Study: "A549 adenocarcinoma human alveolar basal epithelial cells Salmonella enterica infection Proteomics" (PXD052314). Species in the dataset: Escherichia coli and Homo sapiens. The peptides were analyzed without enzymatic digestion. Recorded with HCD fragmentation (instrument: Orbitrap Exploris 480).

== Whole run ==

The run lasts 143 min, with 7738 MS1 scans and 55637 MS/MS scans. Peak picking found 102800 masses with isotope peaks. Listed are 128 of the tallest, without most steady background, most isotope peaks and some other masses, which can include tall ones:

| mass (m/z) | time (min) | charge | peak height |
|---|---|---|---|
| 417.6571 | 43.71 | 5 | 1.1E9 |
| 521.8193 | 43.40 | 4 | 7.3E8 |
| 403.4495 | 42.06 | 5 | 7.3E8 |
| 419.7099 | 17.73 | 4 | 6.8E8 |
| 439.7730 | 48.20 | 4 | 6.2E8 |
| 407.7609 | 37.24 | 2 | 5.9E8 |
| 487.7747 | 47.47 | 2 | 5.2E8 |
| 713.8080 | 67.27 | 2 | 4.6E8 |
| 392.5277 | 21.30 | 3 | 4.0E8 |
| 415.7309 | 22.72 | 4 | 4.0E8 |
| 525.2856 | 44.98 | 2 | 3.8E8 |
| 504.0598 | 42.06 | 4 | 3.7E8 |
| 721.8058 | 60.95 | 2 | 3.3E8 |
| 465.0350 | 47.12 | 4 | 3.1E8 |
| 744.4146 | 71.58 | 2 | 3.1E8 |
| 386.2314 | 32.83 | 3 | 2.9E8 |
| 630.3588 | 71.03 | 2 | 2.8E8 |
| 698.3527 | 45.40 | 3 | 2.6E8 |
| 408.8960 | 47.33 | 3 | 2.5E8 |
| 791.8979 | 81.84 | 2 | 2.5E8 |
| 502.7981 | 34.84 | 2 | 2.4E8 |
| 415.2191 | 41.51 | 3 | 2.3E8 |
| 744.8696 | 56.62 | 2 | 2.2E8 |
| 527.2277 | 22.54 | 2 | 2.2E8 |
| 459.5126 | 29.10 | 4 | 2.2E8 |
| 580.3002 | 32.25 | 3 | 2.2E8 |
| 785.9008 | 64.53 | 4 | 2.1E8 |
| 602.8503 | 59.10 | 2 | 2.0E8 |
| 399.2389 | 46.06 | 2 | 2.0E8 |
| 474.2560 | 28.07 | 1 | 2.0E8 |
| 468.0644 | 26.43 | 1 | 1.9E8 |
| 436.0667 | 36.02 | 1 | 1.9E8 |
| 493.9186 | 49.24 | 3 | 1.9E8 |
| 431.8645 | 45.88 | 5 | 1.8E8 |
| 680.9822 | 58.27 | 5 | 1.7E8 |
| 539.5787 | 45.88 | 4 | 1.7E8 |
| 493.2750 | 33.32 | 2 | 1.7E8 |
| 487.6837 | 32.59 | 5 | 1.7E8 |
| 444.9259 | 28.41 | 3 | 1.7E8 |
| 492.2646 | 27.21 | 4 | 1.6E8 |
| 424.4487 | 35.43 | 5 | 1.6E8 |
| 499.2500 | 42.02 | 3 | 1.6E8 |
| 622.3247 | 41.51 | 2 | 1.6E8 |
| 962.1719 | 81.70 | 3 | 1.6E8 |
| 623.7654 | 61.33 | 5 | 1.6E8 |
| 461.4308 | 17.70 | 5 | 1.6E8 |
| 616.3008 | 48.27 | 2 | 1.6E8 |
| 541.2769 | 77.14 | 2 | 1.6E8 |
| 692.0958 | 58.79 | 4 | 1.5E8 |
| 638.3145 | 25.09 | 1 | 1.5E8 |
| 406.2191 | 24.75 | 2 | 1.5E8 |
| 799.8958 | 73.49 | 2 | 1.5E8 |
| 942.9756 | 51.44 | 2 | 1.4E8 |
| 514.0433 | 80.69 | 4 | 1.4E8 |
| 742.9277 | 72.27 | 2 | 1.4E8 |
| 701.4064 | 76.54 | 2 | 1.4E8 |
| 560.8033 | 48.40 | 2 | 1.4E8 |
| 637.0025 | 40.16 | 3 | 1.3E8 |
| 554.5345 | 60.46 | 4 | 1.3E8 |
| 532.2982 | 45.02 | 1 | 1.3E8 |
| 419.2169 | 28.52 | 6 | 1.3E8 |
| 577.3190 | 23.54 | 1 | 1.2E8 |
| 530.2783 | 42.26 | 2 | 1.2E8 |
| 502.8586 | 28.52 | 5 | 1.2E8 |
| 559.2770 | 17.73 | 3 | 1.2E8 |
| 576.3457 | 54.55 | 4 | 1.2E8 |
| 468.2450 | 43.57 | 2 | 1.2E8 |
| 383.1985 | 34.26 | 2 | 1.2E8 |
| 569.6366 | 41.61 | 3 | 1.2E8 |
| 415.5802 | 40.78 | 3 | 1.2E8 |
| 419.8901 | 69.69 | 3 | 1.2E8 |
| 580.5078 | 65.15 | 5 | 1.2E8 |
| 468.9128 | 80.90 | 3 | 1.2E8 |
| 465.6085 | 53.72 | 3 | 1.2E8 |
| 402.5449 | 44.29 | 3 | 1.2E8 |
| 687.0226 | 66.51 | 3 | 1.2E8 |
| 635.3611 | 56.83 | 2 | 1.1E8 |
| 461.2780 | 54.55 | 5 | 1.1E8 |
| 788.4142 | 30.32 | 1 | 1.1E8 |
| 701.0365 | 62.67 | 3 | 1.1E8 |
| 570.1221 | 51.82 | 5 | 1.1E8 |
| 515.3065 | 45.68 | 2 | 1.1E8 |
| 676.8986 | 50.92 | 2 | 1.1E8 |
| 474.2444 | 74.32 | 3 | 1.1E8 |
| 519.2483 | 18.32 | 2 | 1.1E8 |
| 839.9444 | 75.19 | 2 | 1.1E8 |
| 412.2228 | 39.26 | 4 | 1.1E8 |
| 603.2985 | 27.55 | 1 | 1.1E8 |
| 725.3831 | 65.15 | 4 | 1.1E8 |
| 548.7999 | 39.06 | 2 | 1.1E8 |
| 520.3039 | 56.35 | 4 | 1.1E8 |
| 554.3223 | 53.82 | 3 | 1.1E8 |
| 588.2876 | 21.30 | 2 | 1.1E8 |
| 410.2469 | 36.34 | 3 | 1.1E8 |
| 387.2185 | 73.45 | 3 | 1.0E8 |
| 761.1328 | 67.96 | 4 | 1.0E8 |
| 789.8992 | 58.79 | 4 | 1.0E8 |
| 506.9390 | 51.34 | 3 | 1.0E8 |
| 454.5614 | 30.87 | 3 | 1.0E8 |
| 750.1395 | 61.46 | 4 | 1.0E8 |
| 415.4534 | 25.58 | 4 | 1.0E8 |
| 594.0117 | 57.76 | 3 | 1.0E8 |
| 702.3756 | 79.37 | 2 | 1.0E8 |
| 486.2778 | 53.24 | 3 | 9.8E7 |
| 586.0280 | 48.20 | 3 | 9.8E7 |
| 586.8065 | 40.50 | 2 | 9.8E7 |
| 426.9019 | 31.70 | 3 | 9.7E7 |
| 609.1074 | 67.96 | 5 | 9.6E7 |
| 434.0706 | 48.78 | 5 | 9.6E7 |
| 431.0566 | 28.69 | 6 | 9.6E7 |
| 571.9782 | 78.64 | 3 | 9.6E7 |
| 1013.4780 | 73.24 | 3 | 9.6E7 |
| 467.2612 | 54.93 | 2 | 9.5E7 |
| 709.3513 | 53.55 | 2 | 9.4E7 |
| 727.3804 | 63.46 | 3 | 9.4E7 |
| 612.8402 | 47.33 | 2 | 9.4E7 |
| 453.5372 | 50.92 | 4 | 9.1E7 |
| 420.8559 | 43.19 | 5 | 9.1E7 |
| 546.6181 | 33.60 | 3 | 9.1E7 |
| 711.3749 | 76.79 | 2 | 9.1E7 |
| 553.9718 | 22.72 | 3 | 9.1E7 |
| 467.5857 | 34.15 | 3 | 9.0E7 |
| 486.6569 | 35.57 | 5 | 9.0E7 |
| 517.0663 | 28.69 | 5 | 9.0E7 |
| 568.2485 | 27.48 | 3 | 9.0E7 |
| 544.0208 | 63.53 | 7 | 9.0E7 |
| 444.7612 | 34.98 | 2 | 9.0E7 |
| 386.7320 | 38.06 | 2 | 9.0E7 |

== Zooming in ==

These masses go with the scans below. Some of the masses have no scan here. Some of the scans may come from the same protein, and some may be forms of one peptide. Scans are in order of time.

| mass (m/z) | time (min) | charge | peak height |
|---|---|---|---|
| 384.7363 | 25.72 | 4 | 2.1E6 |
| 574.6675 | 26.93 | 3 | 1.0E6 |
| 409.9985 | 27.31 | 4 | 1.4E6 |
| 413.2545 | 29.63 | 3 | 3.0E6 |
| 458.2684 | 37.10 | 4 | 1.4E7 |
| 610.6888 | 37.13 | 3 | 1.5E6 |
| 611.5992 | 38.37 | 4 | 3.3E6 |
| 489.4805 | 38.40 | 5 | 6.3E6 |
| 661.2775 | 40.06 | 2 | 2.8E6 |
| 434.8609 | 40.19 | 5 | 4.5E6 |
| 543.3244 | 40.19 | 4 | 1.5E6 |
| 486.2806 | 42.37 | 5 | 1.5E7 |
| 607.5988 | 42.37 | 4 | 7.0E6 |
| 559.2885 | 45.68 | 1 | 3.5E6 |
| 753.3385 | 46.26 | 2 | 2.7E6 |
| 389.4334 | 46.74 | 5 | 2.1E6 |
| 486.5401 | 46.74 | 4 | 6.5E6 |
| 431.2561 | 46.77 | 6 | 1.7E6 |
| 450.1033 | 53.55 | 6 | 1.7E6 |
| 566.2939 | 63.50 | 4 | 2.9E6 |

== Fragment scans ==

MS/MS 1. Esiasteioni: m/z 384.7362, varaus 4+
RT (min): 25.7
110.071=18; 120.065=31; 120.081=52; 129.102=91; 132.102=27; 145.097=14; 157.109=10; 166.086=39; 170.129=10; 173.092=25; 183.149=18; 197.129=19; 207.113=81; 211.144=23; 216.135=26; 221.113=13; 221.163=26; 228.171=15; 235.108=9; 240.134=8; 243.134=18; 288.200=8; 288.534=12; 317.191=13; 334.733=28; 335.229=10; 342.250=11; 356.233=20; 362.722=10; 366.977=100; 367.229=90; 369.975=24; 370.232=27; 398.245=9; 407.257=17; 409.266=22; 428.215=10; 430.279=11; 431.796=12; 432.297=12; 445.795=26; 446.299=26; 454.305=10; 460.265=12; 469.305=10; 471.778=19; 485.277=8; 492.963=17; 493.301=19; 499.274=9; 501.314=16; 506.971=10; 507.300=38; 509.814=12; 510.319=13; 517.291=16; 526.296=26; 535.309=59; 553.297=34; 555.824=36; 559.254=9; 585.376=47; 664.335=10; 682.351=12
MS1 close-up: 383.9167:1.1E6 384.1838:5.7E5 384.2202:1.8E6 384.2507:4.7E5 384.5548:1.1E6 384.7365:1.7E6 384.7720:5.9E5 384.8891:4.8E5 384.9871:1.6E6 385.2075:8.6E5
Fragment matches: y3+ +ARA 317.191, y4+ +L 430.279, y5+ +A 501.314, y8++ +GRV 407.257, y9++ +E 471.778, y10++ +A 507.300, y11++ +P 555.824, b2++ +RR 157.109, y7-NH3++ 370.232, b3-NH3+ 409.266, b8-NH3++ 460.265
Suggested sequence: RRIPAEGRVALARA [90%]

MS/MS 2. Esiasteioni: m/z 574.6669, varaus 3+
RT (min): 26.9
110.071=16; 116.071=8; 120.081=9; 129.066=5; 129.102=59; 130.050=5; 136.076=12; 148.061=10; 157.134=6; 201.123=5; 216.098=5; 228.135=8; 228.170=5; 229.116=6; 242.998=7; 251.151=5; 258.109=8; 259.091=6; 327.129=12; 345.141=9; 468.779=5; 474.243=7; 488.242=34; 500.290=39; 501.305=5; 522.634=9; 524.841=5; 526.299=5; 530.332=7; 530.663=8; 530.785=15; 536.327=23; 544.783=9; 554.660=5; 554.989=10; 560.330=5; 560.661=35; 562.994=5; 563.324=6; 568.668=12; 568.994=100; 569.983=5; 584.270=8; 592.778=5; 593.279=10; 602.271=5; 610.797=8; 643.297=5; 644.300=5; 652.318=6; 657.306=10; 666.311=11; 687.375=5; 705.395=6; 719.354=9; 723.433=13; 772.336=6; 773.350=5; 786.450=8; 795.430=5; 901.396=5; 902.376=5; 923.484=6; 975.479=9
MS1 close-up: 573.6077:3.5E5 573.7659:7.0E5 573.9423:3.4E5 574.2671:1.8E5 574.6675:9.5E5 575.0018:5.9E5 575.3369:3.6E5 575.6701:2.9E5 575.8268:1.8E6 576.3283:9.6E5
Fragment matches: y7+ 687.375, y8+ +V 786.450, y10++ +GR 500.290, y14++ 705.395, y15+++ +R 522.634, b6+ 723.433, b8++ +GR 468.779, y3-H2O+ 258.109, precursor-H2O+++ 568.668, precursor-NH3+++ 568.994
Suggested sequence: RRIPAEGRVALARAAD [50%]

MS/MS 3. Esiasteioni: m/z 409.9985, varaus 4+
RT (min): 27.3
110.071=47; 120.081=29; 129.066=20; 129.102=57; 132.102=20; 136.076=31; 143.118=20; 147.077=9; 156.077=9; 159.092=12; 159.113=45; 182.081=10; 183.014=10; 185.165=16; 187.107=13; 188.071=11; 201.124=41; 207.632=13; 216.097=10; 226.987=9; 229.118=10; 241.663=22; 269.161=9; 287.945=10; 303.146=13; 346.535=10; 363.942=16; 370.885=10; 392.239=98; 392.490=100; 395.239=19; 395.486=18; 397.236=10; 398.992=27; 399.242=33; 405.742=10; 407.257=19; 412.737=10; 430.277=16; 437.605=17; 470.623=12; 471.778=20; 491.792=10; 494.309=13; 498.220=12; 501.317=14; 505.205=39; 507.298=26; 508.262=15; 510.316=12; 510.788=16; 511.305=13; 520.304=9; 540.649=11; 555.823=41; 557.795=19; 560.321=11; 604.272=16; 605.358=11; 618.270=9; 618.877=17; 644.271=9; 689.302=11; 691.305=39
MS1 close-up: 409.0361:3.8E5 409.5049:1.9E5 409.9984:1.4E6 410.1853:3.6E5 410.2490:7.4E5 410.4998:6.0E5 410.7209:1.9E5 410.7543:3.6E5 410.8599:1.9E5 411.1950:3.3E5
Compared with scan 1, the neutral mass is about 101.05 Da heavier. Shared peaks include scan 1's y4+, y5+, y8++, y9++, y10++ and y11++. Shifted by that mass, divided by the ion's charge: that scan's b2++ to 207.632 (b3++ here).
Fragment matches: y4+ 430.277, y5+ +A 501.317, y8++ +GRV 407.257, y9++ +E 471.778, y10++ +A 507.298, y11++ +P 555.823, y11+++ 370.885, b3++ +TRR 207.632, b7++ 412.737, b9+++ +GR 346.535, b3-NH3+ 397.236, b4-NH3+ 510.316, b9-NH3++ 510.788, b10-NH3++ 560.321, precursor-NH3++++ 405.742
Suggested sequence: TRRIPAEGRVALARA [99%]

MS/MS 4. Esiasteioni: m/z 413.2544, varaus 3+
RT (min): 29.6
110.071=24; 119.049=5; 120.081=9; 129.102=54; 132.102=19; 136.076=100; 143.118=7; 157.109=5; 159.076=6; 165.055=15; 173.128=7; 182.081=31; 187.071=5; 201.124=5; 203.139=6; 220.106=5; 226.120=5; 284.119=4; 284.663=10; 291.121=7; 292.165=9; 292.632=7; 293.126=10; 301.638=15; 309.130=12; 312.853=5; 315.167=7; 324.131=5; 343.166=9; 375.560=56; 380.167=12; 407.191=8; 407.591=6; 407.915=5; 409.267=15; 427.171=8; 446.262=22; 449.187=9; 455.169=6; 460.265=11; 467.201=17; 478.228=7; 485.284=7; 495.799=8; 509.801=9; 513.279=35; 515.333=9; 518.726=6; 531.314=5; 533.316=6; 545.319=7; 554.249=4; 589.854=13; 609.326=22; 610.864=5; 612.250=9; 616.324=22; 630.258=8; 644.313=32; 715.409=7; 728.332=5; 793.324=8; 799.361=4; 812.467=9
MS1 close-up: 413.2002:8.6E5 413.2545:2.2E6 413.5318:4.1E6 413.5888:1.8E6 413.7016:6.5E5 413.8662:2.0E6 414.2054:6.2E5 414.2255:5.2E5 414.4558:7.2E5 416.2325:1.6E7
Against scan 1, this peptide measures about 298.17 Da lighter. The peaks in common include that scan's b2++. Moved by the same mass: that scan's y4+ to 132.102 (y1+ here), y5+ to 203.139 (y2+ here).
Fragment matches: y1+ +L 132.102, y2+ +A 203.139, y5+ +GRV 515.333, y7+ +AE 715.409, y8+ +P 812.467, b2++ +RR 157.109, b3-NH3+ 409.267, b8-NH3++ 460.265, b9-NH3++ 509.801, b10-NH3++ 545.319
Suggested sequence: RRIPAEGRVAL [90%]

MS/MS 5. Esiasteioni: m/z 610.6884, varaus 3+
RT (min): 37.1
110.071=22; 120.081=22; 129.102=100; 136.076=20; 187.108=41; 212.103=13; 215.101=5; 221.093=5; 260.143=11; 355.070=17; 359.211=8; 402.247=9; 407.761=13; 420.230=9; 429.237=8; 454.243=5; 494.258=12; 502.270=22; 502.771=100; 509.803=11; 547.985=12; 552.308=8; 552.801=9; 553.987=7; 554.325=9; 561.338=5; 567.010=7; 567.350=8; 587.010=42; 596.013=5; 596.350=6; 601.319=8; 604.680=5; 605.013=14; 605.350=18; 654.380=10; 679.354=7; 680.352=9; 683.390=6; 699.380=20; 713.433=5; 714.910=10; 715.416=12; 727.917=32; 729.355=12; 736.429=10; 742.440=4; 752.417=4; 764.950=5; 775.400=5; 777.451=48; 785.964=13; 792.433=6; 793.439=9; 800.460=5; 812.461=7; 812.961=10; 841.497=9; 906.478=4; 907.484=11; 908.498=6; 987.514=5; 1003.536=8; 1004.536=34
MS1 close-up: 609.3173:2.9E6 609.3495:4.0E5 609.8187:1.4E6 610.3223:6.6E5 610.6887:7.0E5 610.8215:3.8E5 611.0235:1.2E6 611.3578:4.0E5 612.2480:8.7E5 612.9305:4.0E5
Fragment matches: y4+ 402.247, y7+ +PAE 699.380, y8+ +I 812.461, y13++ 736.429, y14++ +V 785.964, y15+++ +K 567.010, b2+ +MK 260.143, b3+ +V 359.211, b5+ +FV 605.350, b8++ +TRR 509.803, b12++ 714.910, y10-NH3++ 554.325, y12-NH3++ 654.380, y13-NH3++ 727.917, y14-NH3++ 777.451, y15-NH3++ 841.497, b14-NH3++ 812.961, precursor-H2O+++ 604.680, precursor-NH3+++ 605.013, F immonium 120.081, b12++ 13C 715.416
Suggested sequence: MKVFVTRRIPAEGRVA [90%]

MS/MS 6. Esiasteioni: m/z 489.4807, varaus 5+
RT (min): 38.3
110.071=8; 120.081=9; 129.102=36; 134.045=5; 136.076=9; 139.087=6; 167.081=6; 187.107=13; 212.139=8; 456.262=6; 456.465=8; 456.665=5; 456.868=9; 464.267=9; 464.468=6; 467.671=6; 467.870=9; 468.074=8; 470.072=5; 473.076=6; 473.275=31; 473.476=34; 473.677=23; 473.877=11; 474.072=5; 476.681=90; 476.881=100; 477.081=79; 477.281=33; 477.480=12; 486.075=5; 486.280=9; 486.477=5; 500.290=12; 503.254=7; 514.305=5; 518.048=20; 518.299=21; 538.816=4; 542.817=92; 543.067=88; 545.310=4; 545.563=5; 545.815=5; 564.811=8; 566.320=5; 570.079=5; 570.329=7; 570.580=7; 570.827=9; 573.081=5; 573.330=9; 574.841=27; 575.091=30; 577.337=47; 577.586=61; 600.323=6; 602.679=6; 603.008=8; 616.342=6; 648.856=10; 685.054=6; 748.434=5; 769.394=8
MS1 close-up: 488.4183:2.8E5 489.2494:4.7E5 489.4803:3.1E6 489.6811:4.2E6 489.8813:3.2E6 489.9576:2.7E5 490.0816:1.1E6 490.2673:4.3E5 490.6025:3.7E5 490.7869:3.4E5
Fragment matches: y1+ +D 134.045, y5+ 503.254, y6+ +L 616.342, y10++ 500.290, y11++ +E 564.811, y13++ +PA 648.856, b2-CH4SO+ 212.139, precursor-CH4SO^5 476.681, precursor-NH3^5 486.075, F immonium 120.081, precursor-CH4SO^5 13C 476.881, precursor-CH4SO^5 13C2 477.081, precursor-CH4SO^5 13C3 477.281, precursor-NH3^5 13C 486.280, precursor-NH3^5 13C2 486.477
Suggested sequence: M(+15.99)KVFVTRRIPAEGRVALARAAD [90%]

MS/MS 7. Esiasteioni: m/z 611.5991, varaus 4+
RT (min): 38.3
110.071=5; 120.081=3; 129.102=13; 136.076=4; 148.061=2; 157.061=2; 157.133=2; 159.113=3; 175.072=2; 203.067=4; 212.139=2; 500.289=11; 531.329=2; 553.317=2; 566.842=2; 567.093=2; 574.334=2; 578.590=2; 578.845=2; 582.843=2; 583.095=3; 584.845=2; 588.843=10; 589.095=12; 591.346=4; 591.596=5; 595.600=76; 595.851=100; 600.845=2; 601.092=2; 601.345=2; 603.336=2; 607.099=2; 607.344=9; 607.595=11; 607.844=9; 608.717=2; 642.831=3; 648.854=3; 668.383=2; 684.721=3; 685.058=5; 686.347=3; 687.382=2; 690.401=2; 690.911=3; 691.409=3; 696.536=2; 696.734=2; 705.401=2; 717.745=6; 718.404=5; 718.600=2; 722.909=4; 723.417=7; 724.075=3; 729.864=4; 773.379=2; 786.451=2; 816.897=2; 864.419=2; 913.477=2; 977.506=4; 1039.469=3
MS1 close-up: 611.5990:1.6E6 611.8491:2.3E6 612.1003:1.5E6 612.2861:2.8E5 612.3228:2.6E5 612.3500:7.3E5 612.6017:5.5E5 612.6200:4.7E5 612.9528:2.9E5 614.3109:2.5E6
Fragment matches: y7+ 687.382, y8+ +V 786.451, y10++ +GR 500.289, y13++ +PAE 648.854, y14++ +I 705.401, y19+++ 690.401, b9++ 574.334, b12++ +PAE 722.909, b14+++ +GR 553.317, b19+++ 723.417, b2-CH4SO+ 212.139, b5-H2O+ 603.336, precursor-CH4SO++++ 595.600, precursor-H2O++++ 607.099, precursor-NH3++++ 607.344, F immonium 120.081, precursor-CH4SO++++ 13C 595.851, precursor-NH3++++ 13C 607.595, precursor-NH3++++ 13C2 607.844
Suggested sequence: M(+15.99)KVFVTRRIPAEGRVALARAAD [90%]

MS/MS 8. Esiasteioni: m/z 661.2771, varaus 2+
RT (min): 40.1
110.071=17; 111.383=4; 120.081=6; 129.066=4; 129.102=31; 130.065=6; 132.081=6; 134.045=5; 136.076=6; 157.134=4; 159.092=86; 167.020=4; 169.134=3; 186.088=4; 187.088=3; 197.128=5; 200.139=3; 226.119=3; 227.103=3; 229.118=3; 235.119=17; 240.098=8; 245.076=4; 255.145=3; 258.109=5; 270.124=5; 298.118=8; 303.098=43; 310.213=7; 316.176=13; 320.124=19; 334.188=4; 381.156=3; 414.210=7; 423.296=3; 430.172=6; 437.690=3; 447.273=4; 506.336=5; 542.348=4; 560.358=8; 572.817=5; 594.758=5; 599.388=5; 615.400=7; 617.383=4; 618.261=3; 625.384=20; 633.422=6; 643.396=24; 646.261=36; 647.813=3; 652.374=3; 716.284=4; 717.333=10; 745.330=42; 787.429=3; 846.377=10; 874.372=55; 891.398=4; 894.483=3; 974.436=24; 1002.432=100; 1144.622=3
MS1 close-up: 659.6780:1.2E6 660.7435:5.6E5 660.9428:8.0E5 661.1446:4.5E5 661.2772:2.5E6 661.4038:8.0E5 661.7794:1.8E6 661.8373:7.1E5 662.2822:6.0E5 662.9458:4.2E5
Fragment matches: y1+ +D 134.045, y2+ +W 320.124, b4+ 414.210, b6+ +CE 646.261, b7+ +V 745.330, b8+ +E 874.372, b8++ 437.690, b9+ +Q 1002.432, b10++ +W 594.758, y3-H2O+ 430.172, a7+ 717.333, a8+ 846.377, a9+ 974.436, int. EV 229.118, int. EQ-H2O 240.098, int. EQ 258.109, W immonium 159.092
Suggested sequence: RAADCEVEQWD [99%]

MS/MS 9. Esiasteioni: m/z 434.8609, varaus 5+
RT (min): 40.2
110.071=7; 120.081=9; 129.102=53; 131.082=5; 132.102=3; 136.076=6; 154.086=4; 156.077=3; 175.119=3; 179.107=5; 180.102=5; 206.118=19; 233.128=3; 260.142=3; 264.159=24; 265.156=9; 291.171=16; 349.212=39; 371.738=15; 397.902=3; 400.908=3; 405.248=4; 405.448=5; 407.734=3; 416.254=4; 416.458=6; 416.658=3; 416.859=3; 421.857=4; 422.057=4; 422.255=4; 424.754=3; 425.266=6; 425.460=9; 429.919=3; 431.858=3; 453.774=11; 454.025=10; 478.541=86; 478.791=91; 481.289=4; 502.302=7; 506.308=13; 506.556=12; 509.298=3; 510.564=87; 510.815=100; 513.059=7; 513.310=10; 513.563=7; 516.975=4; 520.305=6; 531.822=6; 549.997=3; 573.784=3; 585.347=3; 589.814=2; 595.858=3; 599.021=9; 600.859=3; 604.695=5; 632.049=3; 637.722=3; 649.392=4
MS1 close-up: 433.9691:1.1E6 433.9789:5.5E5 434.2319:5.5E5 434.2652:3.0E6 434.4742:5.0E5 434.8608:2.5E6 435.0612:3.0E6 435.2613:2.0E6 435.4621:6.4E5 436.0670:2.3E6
Fragment matches: y1+ +R 175.119, y7++ 371.738, y8+++ +E 291.171, y10++ +PA 520.305, y17+++ 637.722, b2+ +MK 260.142, b16+++ 604.695, F immonium 120.081
Suggested sequence: MKVFVTRRIPAEGRVALAR [90%]

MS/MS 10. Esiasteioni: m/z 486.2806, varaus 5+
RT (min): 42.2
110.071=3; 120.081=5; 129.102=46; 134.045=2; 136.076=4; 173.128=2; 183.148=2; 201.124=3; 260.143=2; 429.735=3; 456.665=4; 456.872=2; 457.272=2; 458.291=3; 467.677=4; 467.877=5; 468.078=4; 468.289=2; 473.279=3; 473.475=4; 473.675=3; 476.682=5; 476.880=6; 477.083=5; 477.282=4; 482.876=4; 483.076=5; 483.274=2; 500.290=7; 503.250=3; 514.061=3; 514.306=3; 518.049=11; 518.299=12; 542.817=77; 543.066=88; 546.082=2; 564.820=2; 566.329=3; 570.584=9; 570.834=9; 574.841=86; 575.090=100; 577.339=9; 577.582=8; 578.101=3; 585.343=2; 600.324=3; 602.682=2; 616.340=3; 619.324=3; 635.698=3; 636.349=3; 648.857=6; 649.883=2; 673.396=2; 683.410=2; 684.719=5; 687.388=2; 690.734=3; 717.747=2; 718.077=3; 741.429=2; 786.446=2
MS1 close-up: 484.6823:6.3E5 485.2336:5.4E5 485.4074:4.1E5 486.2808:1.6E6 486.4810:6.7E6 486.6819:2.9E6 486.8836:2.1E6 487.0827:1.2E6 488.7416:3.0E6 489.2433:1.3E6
Relative to scan 6, the neutral mass is about 16.00 Da lighter. The peaks in common include scan 6's y1+, y5+, y6+, y10++, y11++ and y13++.
Fragment matches: y1+ +D 134.045, y5+ 503.250, y6+ +L 616.340, y7+ +A 687.388, y8+ +V 786.446, y10++ +GR 500.290, y11++ +E 564.820, y12++ +A 600.324, y13++ +P 648.857, b2+ +MK 260.143, precursor-NH3^5 482.876, F immonium 120.081, precursor-NH3^5 13C 483.076, precursor-NH3^5 13C2 483.274
Suggested sequence: MKVFVTRRIPAEGRVALARAAD [90%]

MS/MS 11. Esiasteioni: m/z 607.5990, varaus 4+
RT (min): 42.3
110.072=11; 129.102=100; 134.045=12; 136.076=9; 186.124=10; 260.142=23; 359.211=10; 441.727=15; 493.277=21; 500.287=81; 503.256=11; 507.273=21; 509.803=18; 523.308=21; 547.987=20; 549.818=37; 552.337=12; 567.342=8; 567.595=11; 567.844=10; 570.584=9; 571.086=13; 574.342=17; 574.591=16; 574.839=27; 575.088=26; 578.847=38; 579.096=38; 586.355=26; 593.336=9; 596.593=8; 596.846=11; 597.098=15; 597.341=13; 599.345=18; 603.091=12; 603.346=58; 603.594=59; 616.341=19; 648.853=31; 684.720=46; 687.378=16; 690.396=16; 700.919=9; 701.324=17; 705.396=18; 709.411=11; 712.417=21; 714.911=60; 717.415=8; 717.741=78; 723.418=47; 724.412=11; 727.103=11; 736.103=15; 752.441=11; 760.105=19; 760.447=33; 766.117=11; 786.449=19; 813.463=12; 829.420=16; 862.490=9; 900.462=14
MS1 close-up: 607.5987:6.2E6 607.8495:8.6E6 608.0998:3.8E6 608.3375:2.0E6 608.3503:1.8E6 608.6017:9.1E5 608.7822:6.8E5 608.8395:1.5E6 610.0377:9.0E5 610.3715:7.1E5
The same neutral mass as scan 10, at another charge and at about the same time. Recurring here: that scan's b2+, y1+, y5+, y6+, y7+, y8+, y10++ and y13++.
Fragment matches: y1+ +D 134.045, y5+ 503.256, y6+ +L 616.341, y7+ +A 687.378, y8+ +V 786.449, y10++ +GR 500.287, y13++ +PAE 648.853, y14++ +I 705.396, y19+++ 690.396, y20+++ +V 723.418, y21+++ +K 766.117, y21++++ 574.839, b2+ +MK 260.142, b3+ +V 359.211, b7+ 862.490, b8++ +R 509.803, b12++ 714.911, b14+++ +GR 547.987, precursor-H2O++++ 603.091, precursor-NH3++++ 603.346, y21++++ 13C 575.088, precursor-NH3++++ 13C 603.594
Suggested sequence: MKVFVTRRIPAEGRVALARAAD [99%]

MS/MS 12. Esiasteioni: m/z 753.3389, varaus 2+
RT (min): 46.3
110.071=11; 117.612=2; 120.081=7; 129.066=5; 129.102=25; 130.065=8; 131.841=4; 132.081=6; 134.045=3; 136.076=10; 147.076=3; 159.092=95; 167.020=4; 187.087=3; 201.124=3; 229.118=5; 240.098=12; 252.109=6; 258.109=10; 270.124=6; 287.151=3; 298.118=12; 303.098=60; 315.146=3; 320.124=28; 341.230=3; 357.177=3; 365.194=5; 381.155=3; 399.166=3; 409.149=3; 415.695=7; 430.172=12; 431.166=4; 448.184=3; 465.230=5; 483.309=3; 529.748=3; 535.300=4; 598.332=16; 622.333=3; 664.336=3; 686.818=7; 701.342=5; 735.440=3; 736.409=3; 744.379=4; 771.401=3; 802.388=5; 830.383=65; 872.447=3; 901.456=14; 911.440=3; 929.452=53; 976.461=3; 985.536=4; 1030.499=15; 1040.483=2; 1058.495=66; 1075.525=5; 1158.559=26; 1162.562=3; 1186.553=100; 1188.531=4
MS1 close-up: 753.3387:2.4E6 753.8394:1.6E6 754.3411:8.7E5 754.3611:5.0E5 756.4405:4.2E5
Compared with scan 8, the neutral mass is about 184.12 Da heavier. Shared peaks include that scan's y1+ and y2+. Moved by the same mass, divided by the ion's charge: that scan's b4+ to 598.332 (b6+ here), b6+ to 830.383 (b8+ here), b7+ to 929.452 (b9+ here), b8+ to 1058.495 (b10+ here), b8++ to 529.748 (b10++ here).
Fragment matches: y1+ +D 134.045, y2+ +W 320.124, y3+ +Q 448.184, b3+ +LAR 341.230, b5+ +AA 483.309, b6+ +D 598.332, b7+ +C 701.342, b8+ +E 830.383, b8++ 415.695, b9+ +V 929.452, b9++ 465.230, b10+ +E 1058.495, b10++ 529.748, b11+ +Q 1186.553, b12++ +W 686.818, y3-H2O+ 430.172, b9-H2O+ 911.440, b10-H2O+ 1040.483, a8+ 802.388, a9+ 901.456, a10+ 1030.499, a11+ 1158.559, int. EV-CO 201.124, int. EV 229.118, int. EQ-H2O 240.098, int. EQ 258.109, int. QW-CO 287.151, int. QW 315.146, int. VEQ 357.177, W immonium 159.092
Suggested sequence: LARAADCEVEQWD [99%]

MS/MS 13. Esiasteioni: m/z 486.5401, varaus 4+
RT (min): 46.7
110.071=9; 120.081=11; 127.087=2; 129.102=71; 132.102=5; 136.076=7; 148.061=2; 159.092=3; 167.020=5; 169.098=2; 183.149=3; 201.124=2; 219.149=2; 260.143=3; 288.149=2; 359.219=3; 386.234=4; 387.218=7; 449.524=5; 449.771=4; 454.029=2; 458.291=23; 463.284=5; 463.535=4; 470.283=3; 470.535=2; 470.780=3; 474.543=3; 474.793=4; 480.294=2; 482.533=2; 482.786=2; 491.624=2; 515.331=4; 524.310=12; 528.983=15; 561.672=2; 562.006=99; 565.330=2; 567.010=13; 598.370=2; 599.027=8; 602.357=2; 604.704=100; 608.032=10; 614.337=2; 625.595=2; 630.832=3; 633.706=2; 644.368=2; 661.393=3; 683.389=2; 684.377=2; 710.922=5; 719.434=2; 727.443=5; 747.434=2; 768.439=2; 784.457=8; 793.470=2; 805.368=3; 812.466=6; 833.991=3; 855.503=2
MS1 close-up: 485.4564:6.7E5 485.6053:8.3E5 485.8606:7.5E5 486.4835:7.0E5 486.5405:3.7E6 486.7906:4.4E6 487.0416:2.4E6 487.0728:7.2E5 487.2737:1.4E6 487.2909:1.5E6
Against scan 5, the neutral mass is about 113.09 Da heavier. Recurring here: that scan's b2+. Moved by the same mass, divided by the ion's charge: scan 5's y4+ to 515.331 (y5+ here), y7+ to 812.466 (y8+ here), y15+++ to 604.704 (y16+++ here).
Fragment matches: y1+ +L 132.102, y5+ 515.331, y6+ +E 644.368, y8+ +PA 812.466, y13++ 719.434, y14+++ +F 528.983, y15+++ +V 562.006, y16+++ +K 604.704, b2+ +MK 260.143, y12-NH3++ 661.393, y13-NH3++ 710.922, y14-NH3++ 784.457, y15-NH3++ 833.991, int. PA 169.098, int. VT 201.124, F immonium 120.081
Suggested sequence: MKVFVTRRIPAEGRVAL [99%]

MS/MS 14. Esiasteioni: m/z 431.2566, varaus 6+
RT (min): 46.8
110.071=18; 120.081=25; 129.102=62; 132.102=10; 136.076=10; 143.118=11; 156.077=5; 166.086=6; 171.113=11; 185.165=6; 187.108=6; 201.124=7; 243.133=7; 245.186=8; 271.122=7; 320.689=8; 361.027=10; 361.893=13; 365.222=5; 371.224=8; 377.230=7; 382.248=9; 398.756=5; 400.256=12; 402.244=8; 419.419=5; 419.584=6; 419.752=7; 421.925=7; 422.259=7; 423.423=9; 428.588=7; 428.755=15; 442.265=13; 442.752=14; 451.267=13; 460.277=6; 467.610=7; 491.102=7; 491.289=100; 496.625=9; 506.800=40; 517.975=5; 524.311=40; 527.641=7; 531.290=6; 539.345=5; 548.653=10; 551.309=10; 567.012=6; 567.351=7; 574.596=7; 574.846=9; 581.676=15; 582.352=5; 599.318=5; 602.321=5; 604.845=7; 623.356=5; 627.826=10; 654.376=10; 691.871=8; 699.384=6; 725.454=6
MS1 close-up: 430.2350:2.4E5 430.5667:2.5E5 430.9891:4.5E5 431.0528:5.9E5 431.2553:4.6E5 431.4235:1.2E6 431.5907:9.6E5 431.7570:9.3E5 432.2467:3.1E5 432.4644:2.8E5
Against scan 5, this peptide measures about 752.45 Da heavier. The peaks in common include that scan's y4+, y7+ and y15+++.
Fragment matches: y4+ 402.244, y5+ +E 531.290, y6+ +A 602.321, y7+ +P 699.384, y12+++ 442.265, y13+++ +F 491.289, y14+++ +V 524.311, y15+++ +K 567.012, b5++ 320.689, b6++ +L 377.230, b7++ +M 442.752, b8++ +K 506.800, b9+++ +V 371.224, y2-H2O+ 171.113, y11-NH3++ 604.845, y12-NH3++ 654.376, b2-NH3+ 271.122, int. VT 201.124, int. PVRLMK 725.454, F immonium 120.081, y15+++ 13C 567.351
Suggested sequence: MRPVRLMKVFVTRRIPAEGRVA [90%]

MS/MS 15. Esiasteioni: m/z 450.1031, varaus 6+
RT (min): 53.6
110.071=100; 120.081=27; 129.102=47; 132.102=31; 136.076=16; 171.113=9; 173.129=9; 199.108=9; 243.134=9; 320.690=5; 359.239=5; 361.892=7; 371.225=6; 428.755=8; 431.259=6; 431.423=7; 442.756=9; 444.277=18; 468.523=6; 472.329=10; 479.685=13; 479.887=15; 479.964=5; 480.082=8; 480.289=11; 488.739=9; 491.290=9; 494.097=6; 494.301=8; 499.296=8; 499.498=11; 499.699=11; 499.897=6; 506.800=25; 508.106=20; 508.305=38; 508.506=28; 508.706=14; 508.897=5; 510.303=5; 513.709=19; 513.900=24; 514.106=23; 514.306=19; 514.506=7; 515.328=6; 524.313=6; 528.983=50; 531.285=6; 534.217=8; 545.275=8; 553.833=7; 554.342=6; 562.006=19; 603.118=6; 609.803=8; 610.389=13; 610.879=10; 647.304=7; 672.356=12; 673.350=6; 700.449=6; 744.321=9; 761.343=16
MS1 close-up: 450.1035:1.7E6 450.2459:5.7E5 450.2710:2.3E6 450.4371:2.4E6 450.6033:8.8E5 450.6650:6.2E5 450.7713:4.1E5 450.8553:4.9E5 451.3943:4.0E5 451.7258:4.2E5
Compared with scan 14, this peptide measures about 113.08 Da heavier. The peaks in common include scan 14's b5++, b7++, b8++ and b9+++. Shifted by that mass, divided by the ion's charge: that scan's y4+ to 515.328 (y5+ here), y12+++ to 479.964 (y13+++ here), y13+++ to 528.983 (y14+++ here), y14+++ to 562.006 (y15+++ here).
Fragment matches: y1+ +L 132.102, y5+ 515.328, y13+++ 479.964, y14+++ +F 528.983, y15+++ +V 562.006, b5++ 320.690, b7++ +LM 442.756, b8++ +K 506.800, b9+++ +V 371.225, F immonium 120.081
Suggested sequence: MRPVRLMKVFVTRRIPAEGRVAL [75%]

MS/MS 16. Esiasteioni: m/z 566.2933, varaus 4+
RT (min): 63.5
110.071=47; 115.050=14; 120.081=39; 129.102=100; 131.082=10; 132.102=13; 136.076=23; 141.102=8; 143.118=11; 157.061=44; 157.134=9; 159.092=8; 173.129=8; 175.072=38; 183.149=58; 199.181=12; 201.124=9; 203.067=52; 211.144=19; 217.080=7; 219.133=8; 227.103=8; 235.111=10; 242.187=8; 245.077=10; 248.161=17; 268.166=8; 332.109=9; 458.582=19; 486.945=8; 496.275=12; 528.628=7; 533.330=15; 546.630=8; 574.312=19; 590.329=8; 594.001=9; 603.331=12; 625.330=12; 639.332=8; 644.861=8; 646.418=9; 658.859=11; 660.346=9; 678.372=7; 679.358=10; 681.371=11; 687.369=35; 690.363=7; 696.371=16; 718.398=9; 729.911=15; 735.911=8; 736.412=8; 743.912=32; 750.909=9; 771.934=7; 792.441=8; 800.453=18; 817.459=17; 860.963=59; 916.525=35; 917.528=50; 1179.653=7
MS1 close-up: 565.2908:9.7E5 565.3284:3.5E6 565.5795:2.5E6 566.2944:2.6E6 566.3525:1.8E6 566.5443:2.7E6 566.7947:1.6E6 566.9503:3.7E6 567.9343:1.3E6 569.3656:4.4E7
Fragment matches: y2+ +LC 235.111, y17+++ 574.312, y20+++ +EPI 687.369, b2+ +SD 203.067, b3+ +E 332.109, a2+ 175.072, H immonium 110.071
Suggested sequence: SDEPIPAKELERGVAGAHGLLC [55%]

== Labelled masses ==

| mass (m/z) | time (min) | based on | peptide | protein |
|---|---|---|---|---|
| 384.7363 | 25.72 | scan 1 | RRIPAEGRVALARA | GRHPR |
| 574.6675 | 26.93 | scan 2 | RRIPAEGRVALARAAD (uncertain) | GRHPR, if the peptide is right |
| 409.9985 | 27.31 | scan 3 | TRRIPAEGRVALARA | GRHPR |
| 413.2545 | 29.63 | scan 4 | RRIPAEGRVAL | GRHPR |
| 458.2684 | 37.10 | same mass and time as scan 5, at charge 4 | MKVFVTRRIPAEGRVA | GRHPR |
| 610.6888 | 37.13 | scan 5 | MKVFVTRRIPAEGRVA | GRHPR |
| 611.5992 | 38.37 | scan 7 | M(+15.99)KVFVTRRIPAEGRVALARAAD | GRHPR |
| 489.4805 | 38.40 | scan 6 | M(+15.99)KVFVTRRIPAEGRVALARAAD | GRHPR |
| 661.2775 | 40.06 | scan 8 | RAADCEVEQWD | GRHPR |
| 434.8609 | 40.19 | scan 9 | MKVFVTRRIPAEGRVALAR | GRHPR |
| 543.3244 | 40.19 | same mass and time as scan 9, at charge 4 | MKVFVTRRIPAEGRVALAR | GRHPR |
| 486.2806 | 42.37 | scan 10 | MKVFVTRRIPAEGRVALARAAD | GRHPR |
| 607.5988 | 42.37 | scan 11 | MKVFVTRRIPAEGRVALARAAD | GRHPR |
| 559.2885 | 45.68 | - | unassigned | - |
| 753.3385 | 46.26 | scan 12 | LARAADCEVEQWD | GRHPR |
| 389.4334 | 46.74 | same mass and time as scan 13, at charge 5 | MKVFVTRRIPAEGRVAL | GRHPR |
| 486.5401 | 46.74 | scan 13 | MKVFVTRRIPAEGRVAL | GRHPR |
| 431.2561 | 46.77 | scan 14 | MRPVRLMKVFVTRRIPAEGRVA | GRHPR |
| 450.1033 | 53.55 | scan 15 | MRPVRLMKVFVTRRIPAEGRVAL (uncertain) | GRHPR, if the peptide is right |
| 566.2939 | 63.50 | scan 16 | SDEPIPAKELERGVAGAHGLLC (uncertain) | GRHPR, if the peptide is right |

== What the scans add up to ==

- Scans 1, 3, 4, 5, 6, 7, 8, 9, 10, 11, 12, 13 and 14: 10 peptides of Glyoxylate reductase/hydroxypyruvate reductase (GRHPR, Q9UBQ7). These scans cover residues 1-35 of its 328 residues. Scans 2, 15 and 16 may belong here too.